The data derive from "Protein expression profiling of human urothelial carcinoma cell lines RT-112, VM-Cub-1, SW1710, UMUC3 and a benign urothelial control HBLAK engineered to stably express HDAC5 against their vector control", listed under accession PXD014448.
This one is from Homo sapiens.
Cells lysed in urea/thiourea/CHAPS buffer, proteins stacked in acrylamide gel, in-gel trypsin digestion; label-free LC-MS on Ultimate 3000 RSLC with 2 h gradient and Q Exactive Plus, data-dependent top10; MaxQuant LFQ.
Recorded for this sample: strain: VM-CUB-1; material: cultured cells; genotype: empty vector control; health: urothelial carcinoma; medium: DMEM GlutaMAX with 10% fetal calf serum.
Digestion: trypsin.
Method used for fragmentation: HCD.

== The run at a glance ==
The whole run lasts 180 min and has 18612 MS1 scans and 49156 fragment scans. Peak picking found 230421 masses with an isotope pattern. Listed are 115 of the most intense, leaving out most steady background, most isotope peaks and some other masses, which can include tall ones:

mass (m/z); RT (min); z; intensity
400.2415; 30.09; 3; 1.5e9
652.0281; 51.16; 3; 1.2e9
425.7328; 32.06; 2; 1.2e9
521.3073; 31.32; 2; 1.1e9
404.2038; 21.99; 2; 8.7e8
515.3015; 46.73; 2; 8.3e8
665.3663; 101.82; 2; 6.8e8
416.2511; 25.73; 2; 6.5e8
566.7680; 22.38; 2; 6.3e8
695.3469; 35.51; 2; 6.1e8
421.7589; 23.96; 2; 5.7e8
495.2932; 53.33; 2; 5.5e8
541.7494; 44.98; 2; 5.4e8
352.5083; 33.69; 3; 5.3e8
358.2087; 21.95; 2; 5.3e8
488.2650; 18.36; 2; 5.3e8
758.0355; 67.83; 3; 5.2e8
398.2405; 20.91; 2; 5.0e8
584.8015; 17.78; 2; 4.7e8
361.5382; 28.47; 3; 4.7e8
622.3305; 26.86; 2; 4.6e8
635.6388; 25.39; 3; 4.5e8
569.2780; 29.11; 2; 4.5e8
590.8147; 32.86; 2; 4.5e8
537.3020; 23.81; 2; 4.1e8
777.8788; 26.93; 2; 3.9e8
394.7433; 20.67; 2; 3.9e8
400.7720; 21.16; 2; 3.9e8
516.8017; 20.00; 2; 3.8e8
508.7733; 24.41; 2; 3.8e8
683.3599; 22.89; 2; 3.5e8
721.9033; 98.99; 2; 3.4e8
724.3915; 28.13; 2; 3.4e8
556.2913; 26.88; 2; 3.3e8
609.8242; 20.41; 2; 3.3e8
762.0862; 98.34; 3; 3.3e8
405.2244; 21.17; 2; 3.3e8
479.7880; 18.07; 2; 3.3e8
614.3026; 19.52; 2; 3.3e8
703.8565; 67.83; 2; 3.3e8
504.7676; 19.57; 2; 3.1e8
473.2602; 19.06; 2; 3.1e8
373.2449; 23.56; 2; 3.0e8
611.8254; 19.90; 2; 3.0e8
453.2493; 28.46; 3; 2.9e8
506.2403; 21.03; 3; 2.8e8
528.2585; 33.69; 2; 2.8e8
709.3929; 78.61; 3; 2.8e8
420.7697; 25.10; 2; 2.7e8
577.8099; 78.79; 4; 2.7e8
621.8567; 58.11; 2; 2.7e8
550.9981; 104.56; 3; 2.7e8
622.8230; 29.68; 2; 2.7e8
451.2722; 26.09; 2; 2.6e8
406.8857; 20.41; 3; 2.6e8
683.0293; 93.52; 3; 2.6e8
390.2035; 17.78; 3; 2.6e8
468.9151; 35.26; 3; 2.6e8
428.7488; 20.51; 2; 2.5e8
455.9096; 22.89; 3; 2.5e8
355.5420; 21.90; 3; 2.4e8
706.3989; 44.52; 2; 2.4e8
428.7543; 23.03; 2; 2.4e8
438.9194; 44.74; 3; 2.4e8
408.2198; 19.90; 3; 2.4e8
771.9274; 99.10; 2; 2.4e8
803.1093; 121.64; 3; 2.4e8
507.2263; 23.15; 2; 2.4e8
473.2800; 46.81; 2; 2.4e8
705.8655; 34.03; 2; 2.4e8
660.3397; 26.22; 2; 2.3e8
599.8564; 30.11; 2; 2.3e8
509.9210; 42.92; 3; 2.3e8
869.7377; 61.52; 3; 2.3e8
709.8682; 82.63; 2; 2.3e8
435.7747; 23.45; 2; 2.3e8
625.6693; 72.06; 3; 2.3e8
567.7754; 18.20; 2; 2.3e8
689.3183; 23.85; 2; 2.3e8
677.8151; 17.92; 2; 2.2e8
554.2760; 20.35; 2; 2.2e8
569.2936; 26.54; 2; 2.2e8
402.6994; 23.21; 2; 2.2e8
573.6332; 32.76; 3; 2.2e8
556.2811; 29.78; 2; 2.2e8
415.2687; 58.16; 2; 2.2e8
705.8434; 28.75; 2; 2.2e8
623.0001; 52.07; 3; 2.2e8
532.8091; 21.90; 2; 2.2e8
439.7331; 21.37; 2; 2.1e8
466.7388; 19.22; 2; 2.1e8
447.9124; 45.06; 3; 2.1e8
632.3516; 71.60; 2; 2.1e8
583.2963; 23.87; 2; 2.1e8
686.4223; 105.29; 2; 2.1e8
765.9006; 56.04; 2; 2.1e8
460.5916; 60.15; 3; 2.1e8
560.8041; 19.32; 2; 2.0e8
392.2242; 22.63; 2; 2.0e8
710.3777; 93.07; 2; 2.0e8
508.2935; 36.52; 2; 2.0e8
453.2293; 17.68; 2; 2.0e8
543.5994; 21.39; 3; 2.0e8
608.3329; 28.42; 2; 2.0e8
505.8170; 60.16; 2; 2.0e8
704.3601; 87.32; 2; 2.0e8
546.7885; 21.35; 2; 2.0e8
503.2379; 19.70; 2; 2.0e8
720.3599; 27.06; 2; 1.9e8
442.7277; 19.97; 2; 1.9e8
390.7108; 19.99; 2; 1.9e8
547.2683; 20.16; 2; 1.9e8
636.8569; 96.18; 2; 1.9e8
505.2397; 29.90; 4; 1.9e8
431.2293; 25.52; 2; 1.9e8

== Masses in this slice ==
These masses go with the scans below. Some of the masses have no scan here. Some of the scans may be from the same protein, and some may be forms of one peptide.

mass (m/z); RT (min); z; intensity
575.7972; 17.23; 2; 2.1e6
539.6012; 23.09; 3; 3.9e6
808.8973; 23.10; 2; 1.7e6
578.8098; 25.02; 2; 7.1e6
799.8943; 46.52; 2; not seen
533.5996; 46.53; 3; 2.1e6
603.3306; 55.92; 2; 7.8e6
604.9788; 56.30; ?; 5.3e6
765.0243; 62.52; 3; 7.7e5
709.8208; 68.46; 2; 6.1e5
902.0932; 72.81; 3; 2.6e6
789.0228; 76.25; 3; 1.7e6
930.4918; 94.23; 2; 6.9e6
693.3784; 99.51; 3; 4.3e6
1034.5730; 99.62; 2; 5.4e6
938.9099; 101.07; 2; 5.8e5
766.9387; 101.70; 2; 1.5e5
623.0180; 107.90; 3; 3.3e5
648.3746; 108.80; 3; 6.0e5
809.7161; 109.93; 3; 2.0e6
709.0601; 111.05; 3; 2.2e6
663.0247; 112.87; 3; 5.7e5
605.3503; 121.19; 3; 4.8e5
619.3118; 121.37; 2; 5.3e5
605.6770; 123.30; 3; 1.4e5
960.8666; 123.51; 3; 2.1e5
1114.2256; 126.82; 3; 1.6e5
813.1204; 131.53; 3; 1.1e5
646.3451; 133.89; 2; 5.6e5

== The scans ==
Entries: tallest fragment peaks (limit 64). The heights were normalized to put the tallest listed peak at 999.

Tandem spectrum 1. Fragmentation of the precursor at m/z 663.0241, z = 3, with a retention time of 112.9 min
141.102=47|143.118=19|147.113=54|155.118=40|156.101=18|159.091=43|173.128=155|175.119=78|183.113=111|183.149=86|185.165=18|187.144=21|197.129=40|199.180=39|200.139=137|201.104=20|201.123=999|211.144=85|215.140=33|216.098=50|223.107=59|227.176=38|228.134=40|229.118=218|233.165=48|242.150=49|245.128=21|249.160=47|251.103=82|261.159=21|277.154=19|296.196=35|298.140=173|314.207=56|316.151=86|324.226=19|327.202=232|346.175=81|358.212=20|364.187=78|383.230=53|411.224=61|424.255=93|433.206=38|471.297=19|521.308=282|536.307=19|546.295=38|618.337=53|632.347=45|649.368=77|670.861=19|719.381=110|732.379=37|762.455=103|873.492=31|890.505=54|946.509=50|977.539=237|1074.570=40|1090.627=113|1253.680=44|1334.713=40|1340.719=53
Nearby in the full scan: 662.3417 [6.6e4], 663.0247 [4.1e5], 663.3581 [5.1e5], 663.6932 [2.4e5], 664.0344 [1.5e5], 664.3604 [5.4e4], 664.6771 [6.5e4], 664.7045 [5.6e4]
Annotation: 147.11: y1, 261.16: y2, 873.49: y7, 201.12: b2, 316.15: b3, 1340.72: b12, 183.11: b2-H2O, 298.14: b3-H2O, 411.22: b4-H2O, 173.13: a2
Hits:
- TVDLELEAQIDILRDNK picked at isotope +2	about even, 40%
From: Arfaptin-1 (ARFIP1, P53367), if the peptide is right

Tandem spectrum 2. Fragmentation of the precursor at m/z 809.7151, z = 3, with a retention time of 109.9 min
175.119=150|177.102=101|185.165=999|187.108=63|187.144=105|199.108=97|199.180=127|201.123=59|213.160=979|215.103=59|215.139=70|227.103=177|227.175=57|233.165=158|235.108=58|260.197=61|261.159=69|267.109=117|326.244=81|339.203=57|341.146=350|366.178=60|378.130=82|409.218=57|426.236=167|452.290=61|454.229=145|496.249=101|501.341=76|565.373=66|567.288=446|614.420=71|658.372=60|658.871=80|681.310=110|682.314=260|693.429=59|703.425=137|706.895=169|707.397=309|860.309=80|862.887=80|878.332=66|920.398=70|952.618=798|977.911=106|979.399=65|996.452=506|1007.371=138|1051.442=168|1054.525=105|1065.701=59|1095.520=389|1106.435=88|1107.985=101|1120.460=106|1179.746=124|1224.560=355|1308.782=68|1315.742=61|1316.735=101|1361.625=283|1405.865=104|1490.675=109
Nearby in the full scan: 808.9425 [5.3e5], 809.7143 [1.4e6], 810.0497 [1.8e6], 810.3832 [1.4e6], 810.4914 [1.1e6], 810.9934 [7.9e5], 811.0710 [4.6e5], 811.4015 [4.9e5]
Annotation: 175.12: y1, 409.22: y3, 496.25: y4, 567.29: y5, 682.31: y6, 996.45: y8, 1095.52: y9, 1224.56: y10, 1361.63: y11, 681.31: y11²⁺, 1490.68: y12, 862.89: y14²⁺, 920.40: y15²⁺, 977.91: y16²⁺, 1051.44: y17²⁺, 1107.99: y18²⁺, 213.16: b2, 326.24: b3, 185.17: a2, 199.18: int. LI-CO, 227.18: int. LI, 233.17: int. IF-CO, 235.11: int. SF, 261.16: int. IF, 267.11: int. EH, 366.18: int. HEV, 378.13: int. FDD
Hits:
- VLIFDDSFEHEVWQDASSFR	almost certain, 99%
From: Aspartyl/asparaginyl beta-hydroxylase (ASPH, Q12797)
Probably mixed in: ITPENLPQILLQLK/2 at m/z 810.49, with 215.14: b2, 260.20: y2, 501.34: y4, 614.42: y5, 952.62: y8, 1065.70: y9, 1179.75: y10, 1308.78: y11

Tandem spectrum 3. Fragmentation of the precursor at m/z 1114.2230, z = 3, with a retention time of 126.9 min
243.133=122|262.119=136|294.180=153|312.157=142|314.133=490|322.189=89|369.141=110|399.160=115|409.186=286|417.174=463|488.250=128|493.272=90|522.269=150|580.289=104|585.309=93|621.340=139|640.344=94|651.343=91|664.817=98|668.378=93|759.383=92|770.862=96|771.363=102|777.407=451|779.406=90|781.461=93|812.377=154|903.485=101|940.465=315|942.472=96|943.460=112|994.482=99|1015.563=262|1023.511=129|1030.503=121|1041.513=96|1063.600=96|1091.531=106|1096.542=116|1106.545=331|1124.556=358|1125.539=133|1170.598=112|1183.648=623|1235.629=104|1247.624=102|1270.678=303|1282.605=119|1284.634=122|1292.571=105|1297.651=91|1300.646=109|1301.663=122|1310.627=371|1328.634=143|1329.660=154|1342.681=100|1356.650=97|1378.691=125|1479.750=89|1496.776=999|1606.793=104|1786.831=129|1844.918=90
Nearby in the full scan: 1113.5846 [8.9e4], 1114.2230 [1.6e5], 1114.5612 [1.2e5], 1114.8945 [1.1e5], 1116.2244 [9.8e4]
Annotation: 294.18: y2, 668.38: y5, 781.46: y6, 1015.56: y8, 1183.65: y10, 1270.68: y11, 1496.78: y13, 243.13: b2, 493.27: b4, 640.34: b5, 777.41: b6, 940.47: b7, 1041.51: b8, 1328.63: b10, 664.82: b10²⁺, 770.86: b12²⁺, 651.34: y5-NH3, 1479.75: y13-NH3, 1023.51: b8-H2O, 1124.56: b9-H2O, 1310.63: b10-H2O, 1300.65: a10, 262.12: int. NF, 314.13: int. PES, 417.17: int. PDFG, 522.27: int. FLNF, 771.36: b12²⁺+i
Hits:
- EILHFHYTTWPDFGVPESPASFLNFLFK picked at isotope +1	almost certain, 99%
From: Tyrosine-protein phosphatase non-receptor type 1 (PTPN1, P18031)

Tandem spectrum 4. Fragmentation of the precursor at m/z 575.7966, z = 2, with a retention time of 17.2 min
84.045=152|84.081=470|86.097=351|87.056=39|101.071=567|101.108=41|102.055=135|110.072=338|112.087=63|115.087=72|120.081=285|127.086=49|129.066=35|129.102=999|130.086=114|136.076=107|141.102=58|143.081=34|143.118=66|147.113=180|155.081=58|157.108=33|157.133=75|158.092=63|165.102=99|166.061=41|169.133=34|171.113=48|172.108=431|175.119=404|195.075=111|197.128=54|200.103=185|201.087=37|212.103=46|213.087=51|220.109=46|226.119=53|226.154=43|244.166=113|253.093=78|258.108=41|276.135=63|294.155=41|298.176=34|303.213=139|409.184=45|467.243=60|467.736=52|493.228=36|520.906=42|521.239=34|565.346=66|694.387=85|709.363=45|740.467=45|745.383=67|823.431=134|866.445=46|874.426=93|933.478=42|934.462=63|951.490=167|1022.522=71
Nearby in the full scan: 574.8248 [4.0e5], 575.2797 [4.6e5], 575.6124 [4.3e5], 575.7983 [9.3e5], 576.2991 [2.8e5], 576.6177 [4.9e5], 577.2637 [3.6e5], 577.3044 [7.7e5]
Annotation: 175.12: y1, 303.21: y2, 565.35: y4, 694.39: y5, 823.43: y6, 951.49: y7, 1022.52: y8, 129.07: b1, 200.10: b2, 157.11: y1-H2O, 158.09: y1-NH3, 933.48: y7-H2O, 934.46: y7-NH3, 467.24: y7-H2O²⁺, 467.74: y7-NH3²⁺, 101.07: a1, 172.11: a2, 84.05: immonium E-H2O, 84.08: immonium K-NH3, 101.11: immonium K, 102.06: immonium E, 112.09: immonium R-NH3, 136.08: immonium Y
Hits:
- (cam)-AAQEEYVKR	more likely than not, 70%
From: Fructose-bisphosphate aldolase A (ALDOA, P04075), if the peptide is right

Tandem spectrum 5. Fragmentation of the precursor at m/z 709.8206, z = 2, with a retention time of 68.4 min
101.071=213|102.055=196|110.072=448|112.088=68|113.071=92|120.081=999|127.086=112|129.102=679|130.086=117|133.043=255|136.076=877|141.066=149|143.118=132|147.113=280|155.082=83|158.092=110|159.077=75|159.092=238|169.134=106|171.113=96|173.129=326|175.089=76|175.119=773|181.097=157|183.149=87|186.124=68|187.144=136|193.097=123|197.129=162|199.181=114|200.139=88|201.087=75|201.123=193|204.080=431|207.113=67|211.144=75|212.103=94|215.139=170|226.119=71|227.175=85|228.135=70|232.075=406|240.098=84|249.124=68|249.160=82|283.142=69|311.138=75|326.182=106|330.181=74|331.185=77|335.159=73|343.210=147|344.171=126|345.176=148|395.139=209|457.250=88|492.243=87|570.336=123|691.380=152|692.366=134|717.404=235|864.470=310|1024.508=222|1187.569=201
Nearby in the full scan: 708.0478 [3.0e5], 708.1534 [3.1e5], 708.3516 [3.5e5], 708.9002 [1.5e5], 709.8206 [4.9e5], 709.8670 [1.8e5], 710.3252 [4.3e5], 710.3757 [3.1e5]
Annotation: 175.12: y1, 343.21: y3, 457.25: y4, 570.34: y5, 717.40: y6, 864.47: y7, 1024.51: y8, 1187.57: y9, 232.08: b2, 395.14: b3, 158.09: y1-NH3, 326.18: y3-NH3, 133.04: a1, 204.08: a2, 200.14: int. LN-CO, 212.10: int. NP, 228.14: int. LN, 283.14: int. NPA, 112.09: immonium R-NH3, 120.08: immonium F, 136.08: immonium Y
Hits:
- C(cam)AYC(cam)FFLNPAR	almost certain, 99%
From: Endoplasmic reticulum junction formation protein lunapark (LNPK, Q9C0E8)

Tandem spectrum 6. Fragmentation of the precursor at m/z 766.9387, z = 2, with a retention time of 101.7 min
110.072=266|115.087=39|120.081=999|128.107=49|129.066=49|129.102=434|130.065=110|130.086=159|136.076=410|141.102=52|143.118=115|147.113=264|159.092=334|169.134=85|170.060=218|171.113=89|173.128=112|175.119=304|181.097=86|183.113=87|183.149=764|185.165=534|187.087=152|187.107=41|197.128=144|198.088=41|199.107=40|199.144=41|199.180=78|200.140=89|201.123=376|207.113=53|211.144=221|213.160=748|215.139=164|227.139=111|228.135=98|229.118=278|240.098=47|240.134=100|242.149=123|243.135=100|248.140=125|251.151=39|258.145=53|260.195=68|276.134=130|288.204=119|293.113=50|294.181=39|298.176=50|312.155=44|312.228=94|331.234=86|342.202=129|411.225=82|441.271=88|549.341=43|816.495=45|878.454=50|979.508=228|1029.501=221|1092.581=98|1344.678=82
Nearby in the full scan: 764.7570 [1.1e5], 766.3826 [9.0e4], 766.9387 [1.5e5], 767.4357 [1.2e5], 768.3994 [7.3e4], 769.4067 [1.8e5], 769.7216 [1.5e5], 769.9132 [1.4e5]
Annotation: 147.11: y1, 260.20: y2, 331.23: y3, 549.34: y5, 878.45: y8, 979.51: y9, 213.16: b2, 312.23: b3, 441.27: b4, 129.10: y1-H2O, 130.09: y1-NH3, 185.17: a2, 342.20: int. LVE, 120.08: immonium F
Hits:
- VLVEITDVDFAALK	highly likely, 90%
From: SHC SH2 domain-binding protein 1 (SHCBP1, Q8NEM2)

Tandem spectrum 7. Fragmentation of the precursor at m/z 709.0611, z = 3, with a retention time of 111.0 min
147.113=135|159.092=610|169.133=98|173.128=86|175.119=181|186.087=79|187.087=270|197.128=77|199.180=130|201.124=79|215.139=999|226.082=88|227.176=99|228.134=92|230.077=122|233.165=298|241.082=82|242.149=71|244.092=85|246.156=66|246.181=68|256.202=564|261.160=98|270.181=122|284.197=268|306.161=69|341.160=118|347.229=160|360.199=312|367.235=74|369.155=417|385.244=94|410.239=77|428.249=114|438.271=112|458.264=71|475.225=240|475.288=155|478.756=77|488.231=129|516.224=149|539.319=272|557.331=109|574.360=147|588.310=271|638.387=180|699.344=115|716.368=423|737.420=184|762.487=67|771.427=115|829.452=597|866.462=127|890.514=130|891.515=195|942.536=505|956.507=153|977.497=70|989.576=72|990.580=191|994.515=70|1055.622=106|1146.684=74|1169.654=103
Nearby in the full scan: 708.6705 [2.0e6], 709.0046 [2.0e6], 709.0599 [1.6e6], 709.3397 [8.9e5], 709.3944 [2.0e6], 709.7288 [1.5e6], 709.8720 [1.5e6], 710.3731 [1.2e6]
Annotation: 175.12: y1, 246.16: y2, 360.20: y3, 475.23: y4, 588.31: y5, 716.37: y6, 829.45: y7, 942.54: y8, 1055.62: y9, 1169.65: y10, 284.20: b2, 385.24: b3, 557.33: b5, 771.43: b7, 956.51: b9, 699.34: y6-NH3, 367.24: b3-H2O, 438.27: b4-H2O, 539.32: b5-H2O, 638.39: b6-H2O, 256.20: a2, 173.13: int. TV-CO, 186.09: int. NA, 197.13: int. LT-H2O, 199.18: int. IL-CO, 201.12: int. TV, 215.14: int. LT, 227.18: int. IL, 228.13: int. NI, 230.08: int. DN, 242.15: int. LQ
Hits:
- (cam)-ILTATVDNANILLQIDNAR	more likely than not, 65%
From: Keratin, type I cytoskeletal 17 (KRT17, Q04695) (or a close relative), a common contaminant, if the peptide is right

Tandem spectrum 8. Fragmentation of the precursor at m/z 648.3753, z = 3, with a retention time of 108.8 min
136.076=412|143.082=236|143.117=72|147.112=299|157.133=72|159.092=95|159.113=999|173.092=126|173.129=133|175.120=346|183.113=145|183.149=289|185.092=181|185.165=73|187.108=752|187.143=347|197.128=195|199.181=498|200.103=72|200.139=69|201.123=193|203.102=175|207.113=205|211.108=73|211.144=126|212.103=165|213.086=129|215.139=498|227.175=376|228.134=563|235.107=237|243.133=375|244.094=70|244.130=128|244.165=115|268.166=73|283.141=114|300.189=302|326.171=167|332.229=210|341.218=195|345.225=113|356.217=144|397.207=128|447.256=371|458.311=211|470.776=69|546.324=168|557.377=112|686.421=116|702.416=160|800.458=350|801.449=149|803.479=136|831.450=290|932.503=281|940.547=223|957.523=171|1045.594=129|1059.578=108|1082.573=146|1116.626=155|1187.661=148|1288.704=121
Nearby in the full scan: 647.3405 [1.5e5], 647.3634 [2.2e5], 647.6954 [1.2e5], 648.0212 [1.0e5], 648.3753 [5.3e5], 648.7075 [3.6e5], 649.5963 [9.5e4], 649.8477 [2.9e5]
Annotation: 147.11: y1, 332.23: y3, 447.26: y4, 546.32: y5, 702.42: y7, 831.45: y8, 932.50: y9, 1045.59: y10, 1116.63: y11, 1187.66: y12, 1288.70: y13, 187.11: b2, 300.19: b3, 159.11: a2, 244.13: int. TAA, 356.22: int. LLE
Hits:
- SVLLELTAALTEGVVN(deam)GKK	almost certain, 99%
From: GTPase Era, mitochondrial (ERAL1, O75616)

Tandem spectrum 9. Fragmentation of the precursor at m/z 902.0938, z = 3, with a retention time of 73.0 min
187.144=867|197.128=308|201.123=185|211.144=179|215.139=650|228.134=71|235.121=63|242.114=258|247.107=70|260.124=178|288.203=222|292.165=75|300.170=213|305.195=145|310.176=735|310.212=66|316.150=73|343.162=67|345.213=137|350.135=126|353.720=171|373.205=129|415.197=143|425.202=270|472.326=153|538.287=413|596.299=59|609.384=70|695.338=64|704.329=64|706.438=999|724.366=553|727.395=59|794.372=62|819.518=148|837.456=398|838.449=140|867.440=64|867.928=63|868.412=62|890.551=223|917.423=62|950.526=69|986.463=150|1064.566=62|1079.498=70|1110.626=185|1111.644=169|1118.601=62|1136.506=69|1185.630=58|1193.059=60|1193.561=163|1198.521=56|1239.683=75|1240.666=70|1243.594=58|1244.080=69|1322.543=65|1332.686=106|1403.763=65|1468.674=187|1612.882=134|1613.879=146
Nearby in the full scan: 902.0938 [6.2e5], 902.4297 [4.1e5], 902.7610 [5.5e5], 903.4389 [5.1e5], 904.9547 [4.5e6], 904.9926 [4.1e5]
Annotation: 310.18: y2, 867.44: y6, 1243.59: b10, 292.17: y2-H2O
Hits:
- WPSLM(ox)KHYSPTDYVNWLEEYK picked at isotope +2	less likely, 35%
From: F-box only protein 21 (FBXO21, O94952), if the peptide is right

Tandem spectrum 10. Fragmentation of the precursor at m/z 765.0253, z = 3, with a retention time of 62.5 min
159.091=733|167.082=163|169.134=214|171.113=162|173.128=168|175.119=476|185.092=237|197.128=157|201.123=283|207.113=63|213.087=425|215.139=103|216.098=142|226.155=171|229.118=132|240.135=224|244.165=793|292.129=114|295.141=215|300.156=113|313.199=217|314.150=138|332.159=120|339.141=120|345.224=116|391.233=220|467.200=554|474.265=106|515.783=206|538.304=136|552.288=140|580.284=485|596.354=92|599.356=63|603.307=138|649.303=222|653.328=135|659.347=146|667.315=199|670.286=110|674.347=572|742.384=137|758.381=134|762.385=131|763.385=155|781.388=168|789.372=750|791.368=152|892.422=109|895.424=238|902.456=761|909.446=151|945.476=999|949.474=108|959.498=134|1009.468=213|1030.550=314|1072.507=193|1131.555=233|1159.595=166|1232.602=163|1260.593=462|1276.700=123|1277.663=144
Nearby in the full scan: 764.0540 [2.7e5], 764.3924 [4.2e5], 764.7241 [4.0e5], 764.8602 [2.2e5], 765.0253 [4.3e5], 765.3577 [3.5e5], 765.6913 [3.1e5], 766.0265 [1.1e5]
Annotation: 244.17: y2, 391.23: y3, 538.30: y4, 653.33: y5, 781.39: y6, 909.45: y7, 1072.51: y8, 339.14: b3, 467.20: b4, 580.28: b5, 667.32: b6, 895.42: b8, 1009.47: b9, 226.16: y2-H2O, 892.42: y7-NH3, 649.30: b6-H2O, 762.39: b7-H2O, 552.29: a5
Hits:
- (cam)-GSHQISLDNPDYQQDFFPK	about even, 50%
- GSH(cam)QISLDNPDYQQDFFPK	less likely, 20%
The site of the modification is ambiguous.
From: Epidermal growth factor receptor (EGFR, P00533), if the peptide is right

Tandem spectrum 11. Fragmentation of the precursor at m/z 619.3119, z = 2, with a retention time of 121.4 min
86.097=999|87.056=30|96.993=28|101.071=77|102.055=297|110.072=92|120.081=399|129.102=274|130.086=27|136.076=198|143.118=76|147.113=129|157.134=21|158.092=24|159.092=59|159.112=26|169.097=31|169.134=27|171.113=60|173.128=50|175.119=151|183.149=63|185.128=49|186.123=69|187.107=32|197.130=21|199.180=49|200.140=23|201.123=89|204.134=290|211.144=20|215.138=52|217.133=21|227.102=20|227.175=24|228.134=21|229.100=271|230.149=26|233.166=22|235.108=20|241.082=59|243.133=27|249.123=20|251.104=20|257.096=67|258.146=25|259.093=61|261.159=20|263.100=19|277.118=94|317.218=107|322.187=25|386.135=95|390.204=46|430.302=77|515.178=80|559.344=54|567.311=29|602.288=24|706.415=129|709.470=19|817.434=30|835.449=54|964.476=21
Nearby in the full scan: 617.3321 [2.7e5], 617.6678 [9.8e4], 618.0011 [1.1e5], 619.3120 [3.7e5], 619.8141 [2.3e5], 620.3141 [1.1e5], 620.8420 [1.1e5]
Annotation: 147.11: y1, 204.13: y2, 317.22: y3, 430.30: y4, 559.34: y5, 706.42: y6, 835.45: y7, 129.10: y1-H2O, 130.09: y1-NH3, 186.12: y2-H2O, 187.11: y2-NH3, 143.12: int. LG-CO, 171.11: int. LG, 199.18: int. LL-CO, 215.14: int. LE-CO, 227.18: int. LL, 241.08: int. EE-H2O, 243.13: int. LE, 249.12: int. EF-CO, 259.09: int. EE, 277.12: int. EF, 390.20: int. FEL, 86.10: immonium L/I, 102.06: immonium E, 120.08: immonium F
Hits:
- C(cam)LEEFELLGK	almost certain, 99%
From: Eukaryotic translation initiation factor 3 subunit C (EIF3C, Q99613) (or a close relative)

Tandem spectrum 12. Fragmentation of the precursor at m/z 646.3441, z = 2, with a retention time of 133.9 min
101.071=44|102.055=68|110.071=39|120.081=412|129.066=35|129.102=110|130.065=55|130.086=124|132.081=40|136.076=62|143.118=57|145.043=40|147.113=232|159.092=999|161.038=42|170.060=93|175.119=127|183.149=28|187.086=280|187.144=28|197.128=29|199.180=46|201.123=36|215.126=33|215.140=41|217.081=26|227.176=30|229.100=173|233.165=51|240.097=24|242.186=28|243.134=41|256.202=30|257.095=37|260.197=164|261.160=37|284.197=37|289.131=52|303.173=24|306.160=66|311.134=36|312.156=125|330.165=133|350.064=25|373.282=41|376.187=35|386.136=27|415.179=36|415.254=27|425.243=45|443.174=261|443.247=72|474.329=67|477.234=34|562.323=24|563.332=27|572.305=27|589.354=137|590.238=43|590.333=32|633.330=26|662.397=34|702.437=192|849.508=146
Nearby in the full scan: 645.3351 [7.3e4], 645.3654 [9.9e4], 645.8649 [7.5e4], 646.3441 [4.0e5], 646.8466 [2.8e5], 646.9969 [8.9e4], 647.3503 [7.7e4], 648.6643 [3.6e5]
Annotation: 147.11: y1, 260.20: y2, 373.28: y3, 474.33: y4, 589.35: y5, 702.44: y6, 849.51: y7, 257.10: b2, 443.17: b3, 590.24: b4, 129.10: y1-H2O, 130.09: y1-NH3, 242.19: y2-H2O, 229.10: a2, 415.18: a3, 187.14: int. TL-CO, 197.13: int. TL-H2O, 199.18: int. LI-CO, 215.14: int. TL, 217.08: int. DT, 227.18: int. LI, 233.17: int. FL-CO, 261.16: int. FL, 312.16: int. LDT-H2O, 330.17: int. LDT, 376.19: int. FLD, 443.25: int. LDTL, 477.23: int. FLDT, 120.08: immonium F, 159.09: immonium W
Hits:
- C(pyrocam)IWFLDTLIK	more likely than not, 75%
From: DNA-directed RNA polymerase I subunit RPA49 (POLR1E, Q9GZS1), if the peptide is right

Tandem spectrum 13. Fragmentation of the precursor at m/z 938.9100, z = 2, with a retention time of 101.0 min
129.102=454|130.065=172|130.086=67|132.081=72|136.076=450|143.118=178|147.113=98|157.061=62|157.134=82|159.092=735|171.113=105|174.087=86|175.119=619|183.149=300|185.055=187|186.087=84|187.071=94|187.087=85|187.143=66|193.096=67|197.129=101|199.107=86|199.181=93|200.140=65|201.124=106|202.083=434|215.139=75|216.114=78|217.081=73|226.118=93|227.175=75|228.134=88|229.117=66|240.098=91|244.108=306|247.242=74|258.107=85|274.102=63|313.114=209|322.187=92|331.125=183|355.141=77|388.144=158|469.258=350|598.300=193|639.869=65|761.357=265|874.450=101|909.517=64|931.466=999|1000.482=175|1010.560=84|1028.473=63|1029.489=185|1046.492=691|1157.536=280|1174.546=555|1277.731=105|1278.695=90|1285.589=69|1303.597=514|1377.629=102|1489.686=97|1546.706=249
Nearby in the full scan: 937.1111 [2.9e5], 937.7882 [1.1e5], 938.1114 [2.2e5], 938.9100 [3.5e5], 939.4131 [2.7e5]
Annotation: 175.12: y1, 322.19: y2, 469.26: y3, 598.30: y4, 761.36: y5, 874.45: y6, 931.47: y7, 1046.49: y8, 1174.55: y9, 1303.60: y10, 1489.69: y11, 1546.71: y12, 202.08: b2, 331.13: b3, 388.14: b4, 1028.47: y8-H2O, 1157.54: y9-NH3, 1285.59: y10-H2O, 185.06: b2-NH3, 313.11: b3-H2O, 174.09: a2, 143.12: int. GL-CO, 171.11: int. GL, 187.07: int. EG, 216.11: int. GW-CO, 217.08: int. SE, 240.10: int. EQ-H2O, 244.11: int. GW, 258.11: int. EQ, 274.10: int. SEG, 136.08: immonium Y, 159.09: immonium W
Hits:
- NSEGWEQN(deam)GLYEFFR	almost certain, 99%
From: Calcium homeostasis endoplasmic reticulum protein (CHERP, Q8IWX8)

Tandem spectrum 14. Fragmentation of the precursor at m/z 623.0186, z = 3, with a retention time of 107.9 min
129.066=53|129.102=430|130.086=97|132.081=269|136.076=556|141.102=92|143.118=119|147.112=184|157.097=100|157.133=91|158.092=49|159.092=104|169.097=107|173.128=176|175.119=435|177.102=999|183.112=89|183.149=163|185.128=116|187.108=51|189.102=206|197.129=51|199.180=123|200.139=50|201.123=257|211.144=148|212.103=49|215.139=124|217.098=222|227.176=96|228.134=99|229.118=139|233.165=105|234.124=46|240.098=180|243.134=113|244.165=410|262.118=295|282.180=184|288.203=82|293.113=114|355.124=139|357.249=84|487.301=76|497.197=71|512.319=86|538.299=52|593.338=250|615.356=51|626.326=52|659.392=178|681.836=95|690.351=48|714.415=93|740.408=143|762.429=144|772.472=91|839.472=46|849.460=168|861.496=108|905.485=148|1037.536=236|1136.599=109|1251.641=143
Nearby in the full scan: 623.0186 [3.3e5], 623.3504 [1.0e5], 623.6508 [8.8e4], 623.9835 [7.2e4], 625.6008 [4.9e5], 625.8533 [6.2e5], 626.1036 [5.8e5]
Annotation: 147.11: y1, 244.17: y2, 357.25: y3, 512.32: b5, 659.39: b6, 772.47: b7, 129.10: y1-H2O, 130.09: y1-NH3, 1251.64: b11-NH3, 626.33: b11-NH3²⁺, 690.35: b12-H2O²⁺, 136.08: immonium Y
Hits:
- KQLAAFLEGFYEIIPK	highly likely, 90%
From: E3 ubiquitin-protein ligase HUWE1 (HUWE1, Q7Z6Z7)

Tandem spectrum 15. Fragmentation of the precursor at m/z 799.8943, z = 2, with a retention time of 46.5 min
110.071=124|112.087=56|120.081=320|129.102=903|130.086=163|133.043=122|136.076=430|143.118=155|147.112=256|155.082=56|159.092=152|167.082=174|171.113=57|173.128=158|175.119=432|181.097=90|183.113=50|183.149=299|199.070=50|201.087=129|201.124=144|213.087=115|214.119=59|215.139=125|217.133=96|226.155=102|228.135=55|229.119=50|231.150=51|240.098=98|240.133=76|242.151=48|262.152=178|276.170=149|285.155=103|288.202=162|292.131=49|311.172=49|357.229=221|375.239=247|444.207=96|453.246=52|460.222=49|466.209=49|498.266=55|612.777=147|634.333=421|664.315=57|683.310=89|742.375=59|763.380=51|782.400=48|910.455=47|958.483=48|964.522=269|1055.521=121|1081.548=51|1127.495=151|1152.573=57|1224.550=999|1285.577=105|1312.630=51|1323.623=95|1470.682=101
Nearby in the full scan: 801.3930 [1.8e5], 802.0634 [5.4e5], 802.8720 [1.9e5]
Annotation: 175.12: y1, 262.15: y2, 664.32: y5, 763.38: y6, 910.46: y7, 1127.50: y9, 1224.55: y10, 612.78: y10²⁺, 1323.62: y11, 1470.68: y12, 276.17: b2, 375.24: b3, 357.23: b3-H2O, 112.09: immonium R-NH3, 120.08: immonium F, 133.04: immonium C(cam)
Hits:
- KFVPGC(cam)FVC(cam)LESR	almost certain, 99%
From: CUB domain-containing protein 1 (CDCP1, Q9H5V8)

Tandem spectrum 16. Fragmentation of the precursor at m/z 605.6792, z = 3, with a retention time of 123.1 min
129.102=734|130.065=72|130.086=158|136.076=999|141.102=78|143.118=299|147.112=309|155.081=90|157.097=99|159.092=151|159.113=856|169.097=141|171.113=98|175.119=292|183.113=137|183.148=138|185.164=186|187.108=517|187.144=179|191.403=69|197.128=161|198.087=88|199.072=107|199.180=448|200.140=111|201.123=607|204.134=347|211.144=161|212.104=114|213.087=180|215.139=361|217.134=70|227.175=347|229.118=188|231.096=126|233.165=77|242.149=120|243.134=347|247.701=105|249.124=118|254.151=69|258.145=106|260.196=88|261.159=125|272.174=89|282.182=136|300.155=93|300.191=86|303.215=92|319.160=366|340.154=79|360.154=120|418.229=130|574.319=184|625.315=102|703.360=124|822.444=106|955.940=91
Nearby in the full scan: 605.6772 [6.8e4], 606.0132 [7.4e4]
Against scan 8, this peptide measures about 128.09 Da lighter. Shared peaks include scan 8's b2, b3 and y1. Moved by the same mass: scan 8's y3 to 204.13 (y2 here), y4 to 319.16 (y3 here), y5 to 418.23 (y4 here), y7 to 574.32 (y6 here), y8 to 703.36 (y7 here).
Annotation: 147.11: y1, 204.13: y2, 319.16: y3, 418.23: y4, 574.32: y6, 703.36: y7, 187.11: b2, 300.19: b3, 129.10: y1-H2O, 130.09: y1-NH3, 169.10: b2-H2O, 282.18: b3-H2O, 159.11: a2
Hits:
- SVLLELTAALTEGVVN(deam)GK	highly likely, 90%
From: GTPase Era, mitochondrial (ERAL1, O75616)

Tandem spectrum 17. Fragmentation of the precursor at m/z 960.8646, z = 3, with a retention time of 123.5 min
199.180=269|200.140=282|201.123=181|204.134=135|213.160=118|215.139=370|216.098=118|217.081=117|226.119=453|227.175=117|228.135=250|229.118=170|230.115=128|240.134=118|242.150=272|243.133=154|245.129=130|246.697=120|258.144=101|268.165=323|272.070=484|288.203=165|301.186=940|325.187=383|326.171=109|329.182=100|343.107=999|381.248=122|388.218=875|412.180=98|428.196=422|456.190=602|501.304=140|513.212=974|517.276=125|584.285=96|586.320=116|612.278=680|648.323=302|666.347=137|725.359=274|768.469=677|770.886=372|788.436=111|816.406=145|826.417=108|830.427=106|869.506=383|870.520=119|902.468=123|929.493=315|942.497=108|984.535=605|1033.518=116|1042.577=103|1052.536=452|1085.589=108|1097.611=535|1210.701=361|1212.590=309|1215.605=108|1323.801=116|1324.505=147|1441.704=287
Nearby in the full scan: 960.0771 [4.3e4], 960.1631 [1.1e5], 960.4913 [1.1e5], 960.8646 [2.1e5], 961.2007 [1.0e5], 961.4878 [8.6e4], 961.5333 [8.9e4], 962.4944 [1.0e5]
Annotation: 204.13: y2, 301.19: y3, 388.22: y4, 501.30: y5, 768.47: y8, 869.51: y9, 984.54: y10, 1097.61: y11, 1210.70: y12, 1323.80: y13, 242.15: y5-H2O²⁺, 272.07: b2-NH3, 343.11: b3-NH3, 456.19: b4-NH3, 513.21: b5-NH3, 612.28: b6-NH3, 725.36: b7-NH3, 826.42: b8-NH3, 1212.59: b11-NH3, 1441.70: b13-NH3, 770.89: b14-NH3²⁺, 199.18: int. IL-CO, 200.14: int. QV-CO, 201.12: int. IS, 213.16: int. VI, 215.14: int. IT, 217.08: int. DT, 227.18: int. IL, 228.14: int. QV, 229.12: int. LD, 230.12: int. TQ, 240.13: int. EK-H2O, 258.14: int. EK, 268.17: int. PGI, 329.18: int. TQV, 381.25: int. PGII
Hits:
- C(cam)QALGVITEKETQVILLDTPGIISPGK	highly likely, 85%
- QC(cam)ALGVITEKETQVILLDTPGIISPGK	less likely, 5%
The peaks leave doubt about the order of one residue pair.
From: GTPase Era, mitochondrial (ERAL1, O75616)

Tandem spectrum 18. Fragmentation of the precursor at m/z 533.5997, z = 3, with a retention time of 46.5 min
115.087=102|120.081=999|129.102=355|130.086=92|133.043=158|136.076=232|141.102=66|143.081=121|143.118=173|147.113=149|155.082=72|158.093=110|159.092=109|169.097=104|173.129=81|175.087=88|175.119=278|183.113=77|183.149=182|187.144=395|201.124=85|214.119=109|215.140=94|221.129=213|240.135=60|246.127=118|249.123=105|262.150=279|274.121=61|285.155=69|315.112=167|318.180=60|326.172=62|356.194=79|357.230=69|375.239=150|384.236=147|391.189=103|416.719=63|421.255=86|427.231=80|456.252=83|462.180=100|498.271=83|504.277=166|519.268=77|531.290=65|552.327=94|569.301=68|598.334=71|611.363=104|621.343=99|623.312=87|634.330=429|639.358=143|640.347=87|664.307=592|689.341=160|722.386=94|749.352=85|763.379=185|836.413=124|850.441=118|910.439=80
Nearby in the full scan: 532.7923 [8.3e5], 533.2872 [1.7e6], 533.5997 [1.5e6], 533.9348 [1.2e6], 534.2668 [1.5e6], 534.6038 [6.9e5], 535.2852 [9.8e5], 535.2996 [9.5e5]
Same neutral mass as scan 15, in a different charge state and at about the same time. The peaks in common include scan 15's b3, y1, y2, y5, y6 and y7.
Annotation: 175.12: y1, 262.15: y2, 391.19: y3, 504.28: y4, 664.31: y5, 763.38: y6, 910.44: y7, 375.24: b3, 689.34: b6, 836.41: b7, 158.09: y1-NH3, 357.23: b3-H2O, 315.11: int. PGC(cam), 462.18: int. PGC(cam)F, 120.08: immonium F, 133.04: immonium C(cam)
Hits:
- KFVPGC(cam)FVC(cam)LESR	almost certain, 99%
From: CUB domain-containing protein 1 (CDCP1, Q9H5V8)

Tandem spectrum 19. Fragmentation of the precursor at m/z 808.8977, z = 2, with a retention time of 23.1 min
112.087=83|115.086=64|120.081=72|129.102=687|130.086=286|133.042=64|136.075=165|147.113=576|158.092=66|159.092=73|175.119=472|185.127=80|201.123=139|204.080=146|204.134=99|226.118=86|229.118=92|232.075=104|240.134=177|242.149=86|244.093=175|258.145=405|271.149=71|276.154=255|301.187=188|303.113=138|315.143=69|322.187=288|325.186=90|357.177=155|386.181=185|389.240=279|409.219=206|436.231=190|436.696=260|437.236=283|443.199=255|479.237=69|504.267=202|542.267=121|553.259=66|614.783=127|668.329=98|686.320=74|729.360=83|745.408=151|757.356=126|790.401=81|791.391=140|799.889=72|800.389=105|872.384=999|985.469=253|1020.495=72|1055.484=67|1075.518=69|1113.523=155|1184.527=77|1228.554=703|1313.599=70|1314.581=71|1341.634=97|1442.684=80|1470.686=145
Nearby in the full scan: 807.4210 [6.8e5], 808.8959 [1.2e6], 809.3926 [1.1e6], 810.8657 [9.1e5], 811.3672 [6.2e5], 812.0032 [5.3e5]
Annotation: 147.11: y1, 276.15: y2, 389.24: y3, 504.27: y4, 745.41: y6, 1075.52: y10, 271.15: b3, 443.20: b5, 542.27: b6, 686.32: b8, 757.36: b9, 872.38: b10, 436.70: b10²⁺, 985.47: b11, 1113.52: b12, 1228.55: b13, 614.78: b13²⁺, 1341.63: b14, 1470.69: b15, 129.10: y1-H2O, 130.09: y1-NH3, 258.15: y2-H2O, 729.36: a9, 1442.68: a15, 799.89: precursor-H2O²⁺, 800.39: precursor-NH3²⁺, 201.12: int. DI-CO, 229.12: int. DI, 242.15: int. IQ, 244.09: int. QD, 357.18: int. DIQ, 386.18: int. GRGD, 112.09: immonium R-NH3
Hits:
- GGRGDVGSADIQDLEK	almost certain, 99%
From: Signal recognition particle receptor subunit beta (SRPRB, Q9Y5M8)

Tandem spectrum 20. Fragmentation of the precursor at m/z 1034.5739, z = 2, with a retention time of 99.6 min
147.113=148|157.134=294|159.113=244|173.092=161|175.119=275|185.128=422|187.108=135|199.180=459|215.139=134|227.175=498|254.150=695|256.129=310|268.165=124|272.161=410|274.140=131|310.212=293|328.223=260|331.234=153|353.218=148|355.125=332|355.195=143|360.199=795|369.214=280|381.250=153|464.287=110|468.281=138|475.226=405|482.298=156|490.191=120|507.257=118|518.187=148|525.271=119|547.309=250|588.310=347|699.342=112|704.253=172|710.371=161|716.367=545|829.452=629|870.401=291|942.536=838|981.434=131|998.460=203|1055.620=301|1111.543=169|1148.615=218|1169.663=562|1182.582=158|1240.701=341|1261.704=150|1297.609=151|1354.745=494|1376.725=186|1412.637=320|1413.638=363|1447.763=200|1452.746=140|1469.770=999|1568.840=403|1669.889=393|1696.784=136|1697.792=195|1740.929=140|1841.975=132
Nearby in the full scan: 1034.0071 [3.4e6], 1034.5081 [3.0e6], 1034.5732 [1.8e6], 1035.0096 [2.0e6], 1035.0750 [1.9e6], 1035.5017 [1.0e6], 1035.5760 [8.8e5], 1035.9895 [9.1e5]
Annotation: 175.12: y1, 360.20: y3, 475.23: y4, 588.31: y5, 716.37: y6, 829.45: y7, 942.54: y8, 1055.62: y9, 1169.66: y10, 1240.70: y11, 1354.75: y12, 1469.77: y13, 1568.84: y14, 1669.89: y15, 1740.93: y16, 1841.98: y17, 227.18: b2, 328.22: b3, 699.34: y6-NH3, 1452.75: y13-NH3, 310.21: b3-H2O, 381.25: b4-H2O, 482.30: b5-H2O, 199.18: a2, 173.09: int. TA, 215.14: int. LT, 254.15: int. ATV-H2O, 256.13: int. TAT-H2O, 272.16: int. ATV, 274.14: int. TAT
Hits:
- ILTATVDNANILLQIDNAR	almost certain, 99%
From: Keratin, type I cytoskeletal 17 (KRT17, Q04695) (or a close relative), a common contaminant

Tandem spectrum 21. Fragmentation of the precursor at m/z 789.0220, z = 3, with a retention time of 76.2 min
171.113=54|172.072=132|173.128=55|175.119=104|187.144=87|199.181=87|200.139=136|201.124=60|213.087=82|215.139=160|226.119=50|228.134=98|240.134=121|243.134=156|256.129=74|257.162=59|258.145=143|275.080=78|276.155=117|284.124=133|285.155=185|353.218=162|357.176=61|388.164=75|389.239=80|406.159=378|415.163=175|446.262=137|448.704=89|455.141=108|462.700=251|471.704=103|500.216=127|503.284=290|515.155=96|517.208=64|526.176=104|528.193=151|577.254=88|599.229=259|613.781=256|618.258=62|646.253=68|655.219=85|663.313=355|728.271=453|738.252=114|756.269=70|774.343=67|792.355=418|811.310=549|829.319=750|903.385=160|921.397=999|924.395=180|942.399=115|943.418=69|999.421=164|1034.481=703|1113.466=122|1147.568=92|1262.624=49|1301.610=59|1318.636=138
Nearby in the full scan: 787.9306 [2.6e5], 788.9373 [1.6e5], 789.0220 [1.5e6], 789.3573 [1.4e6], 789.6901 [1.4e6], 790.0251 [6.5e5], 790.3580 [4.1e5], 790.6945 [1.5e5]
Annotation: no ion series assigned
Hits: unassigned

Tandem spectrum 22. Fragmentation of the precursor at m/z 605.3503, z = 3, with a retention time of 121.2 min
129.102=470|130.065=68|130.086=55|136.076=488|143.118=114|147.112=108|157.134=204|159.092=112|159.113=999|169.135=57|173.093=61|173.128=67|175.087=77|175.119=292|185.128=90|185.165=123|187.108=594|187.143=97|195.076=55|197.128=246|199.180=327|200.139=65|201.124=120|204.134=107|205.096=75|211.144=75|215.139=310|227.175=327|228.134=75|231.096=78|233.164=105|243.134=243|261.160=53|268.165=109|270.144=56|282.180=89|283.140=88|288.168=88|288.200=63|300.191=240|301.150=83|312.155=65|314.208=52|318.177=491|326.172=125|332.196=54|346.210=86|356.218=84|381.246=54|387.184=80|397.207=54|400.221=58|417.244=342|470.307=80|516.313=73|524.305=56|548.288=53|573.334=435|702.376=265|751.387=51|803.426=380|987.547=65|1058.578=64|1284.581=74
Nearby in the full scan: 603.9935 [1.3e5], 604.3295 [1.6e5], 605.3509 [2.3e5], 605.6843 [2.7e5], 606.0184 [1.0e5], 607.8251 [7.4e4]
Against scan 16, the neutral mass is about 0.99 Da lighter. Shared peaks include that scan's b2, b3, y1 and y2. Moved by the same mass: that scan's y3 to 318.18, y4 to 417.24, y6 to 573.33, y7 to 702.38.
Annotation: 147.11: y1, 204.13: y2, 318.18: y3, 417.24: y4, 516.31: y5, 573.33: y6, 702.38: y7, 803.43: y8, 987.55: y10, 1058.58: y11, 187.11: b2, 300.19: b3, 129.10: y1-H2O, 130.09: y1-NH3, 301.15: y3-NH3, 400.22: y4-NH3, 282.18: b3-H2O, 524.31: b5-H2O, 159.11: a2, 157.13: int. AL-CO, 173.09: int. TA, 185.13: int. AL, 187.14: int. LT-CO, 197.13: int. LT-H2O, 199.18: int. LL-CO, 215.14: int. LT, 227.18: int. LL, 231.10: int. TE, 243.13: int. LE, 356.22: int. LLE, 387.18: int. TEGV
Hits:
- SVLLELTAALTEGVVNGK	almost certain, 99%
From: GTPase Era, mitochondrial (ERAL1, O75616)

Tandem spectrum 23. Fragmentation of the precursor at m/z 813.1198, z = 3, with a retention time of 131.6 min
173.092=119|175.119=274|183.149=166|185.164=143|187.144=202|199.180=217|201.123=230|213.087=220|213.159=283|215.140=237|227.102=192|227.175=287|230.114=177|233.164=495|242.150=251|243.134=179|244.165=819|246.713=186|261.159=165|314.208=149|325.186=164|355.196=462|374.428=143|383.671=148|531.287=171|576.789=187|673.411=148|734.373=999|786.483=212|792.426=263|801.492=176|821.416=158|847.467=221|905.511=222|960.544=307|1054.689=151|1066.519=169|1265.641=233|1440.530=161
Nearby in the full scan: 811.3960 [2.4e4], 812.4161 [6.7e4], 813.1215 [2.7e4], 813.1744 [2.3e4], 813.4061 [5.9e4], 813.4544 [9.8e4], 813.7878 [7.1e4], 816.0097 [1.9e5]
Annotation: 244.17: y2, 734.37: y6, 847.47: y7, 960.54: y8, 227.18: b2, 792.43: b7, 905.51: b8, 576.79: b10²⁺, 355.20: y3-H2O, 199.18: a2, 185.16: int. LV-CO, 201.12: int. LS, 213.16: int. LV, 227.10: int. EP, 233.16: int. LF-CO, 261.16: int. LF
Hits:
- LLLDHEALSC(cam)LLVLLFVDEPK	highly likely, 90%
From: E3 ubiquitin-protein ligase HUWE1 (HUWE1, Q7Z6Z7)

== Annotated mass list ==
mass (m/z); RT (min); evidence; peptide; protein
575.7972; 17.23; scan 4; (cam)-AAQEEYVKR (uncertain); ALDOA, if the peptide is right
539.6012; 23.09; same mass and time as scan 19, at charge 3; GGRGDVGSADIQDLEK; SRPRB
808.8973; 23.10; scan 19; GGRGDVGSADIQDLEK; SRPRB
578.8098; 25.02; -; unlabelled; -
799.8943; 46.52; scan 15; KFVPGC(cam)FVC(cam)LESR; CDCP1
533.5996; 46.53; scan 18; KFVPGC(cam)FVC(cam)LESR; CDCP1
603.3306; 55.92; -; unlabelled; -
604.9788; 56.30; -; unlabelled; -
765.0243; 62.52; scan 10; (cam)-GSHQISLDNPDYQQDFFPK (uncertain); EGFR, if the peptide is right
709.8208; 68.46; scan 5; C(cam)AYC(cam)FFLNPAR; LNPK
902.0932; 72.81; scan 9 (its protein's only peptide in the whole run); WPSLM(ox)KHYSPTDYVNWLEEYK picked at isotope +2 (only a guess); FBXO21, if the peptide is right (rests on one peptide)
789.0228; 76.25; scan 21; unlabelled; -
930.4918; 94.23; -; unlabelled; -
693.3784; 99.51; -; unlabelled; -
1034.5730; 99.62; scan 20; ILTATVDNANILLQIDNAR; KRT17 (or a close relative), a contaminant
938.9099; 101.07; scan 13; NSEGWEQN(deam)GLYEFFR; CHERP
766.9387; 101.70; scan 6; VLVEITDVDFAALK; SHCBP1
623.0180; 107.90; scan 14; KQLAAFLEGFYEIIPK; HUWE1
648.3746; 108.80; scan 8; SVLLELTAALTEGVVN(deam)GKK; ERAL1
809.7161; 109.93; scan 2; VLIFDDSFEHEVWQDASSFR; ASPH
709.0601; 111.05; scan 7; (cam)-ILTATVDNANILLQIDNAR (uncertain); KRT17 (or a close relative), a contaminant, if the peptide is right
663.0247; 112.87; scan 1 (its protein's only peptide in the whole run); TVDLELEAQIDILRDNK picked at isotope +2 (only a guess); ARFIP1, if the peptide is right (rests on one peptide)
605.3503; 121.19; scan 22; SVLLELTAALTEGVVNGK; ERAL1
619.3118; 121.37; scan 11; C(cam)LEEFELLGK; EIF3C (or a close relative)
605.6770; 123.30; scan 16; SVLLELTAALTEGVVN(deam)GK; ERAL1
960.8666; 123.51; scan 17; C(cam)QALGVITEKETQVILLDTPGIISPGK; ERAL1
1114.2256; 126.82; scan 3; EILHFHYTTWPDFGVPESPASFLNFLFK picked at isotope +1; PTPN1
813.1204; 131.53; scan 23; LLLDHEALSC(cam)LLVLLFVDEPK; HUWE1
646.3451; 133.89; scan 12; C(pyrocam)IWFLDTLIK (uncertain); POLR1E, if the peptide is right

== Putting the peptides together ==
- Scans 8, 16, 17 and 22: 3 peptides of GTPase Era, mitochondrial (ERAL1, O75616). These scans cover residues 150-176 and 245-263 of its 437 residues.
- Scans 14 and 23: 2 peptides of E3 ubiquitin-protein ligase HUWE1 (HUWE1, Q7Z6Z7). These scans cover residues 3179-3199 and 4221-4236 of its 4374 residues.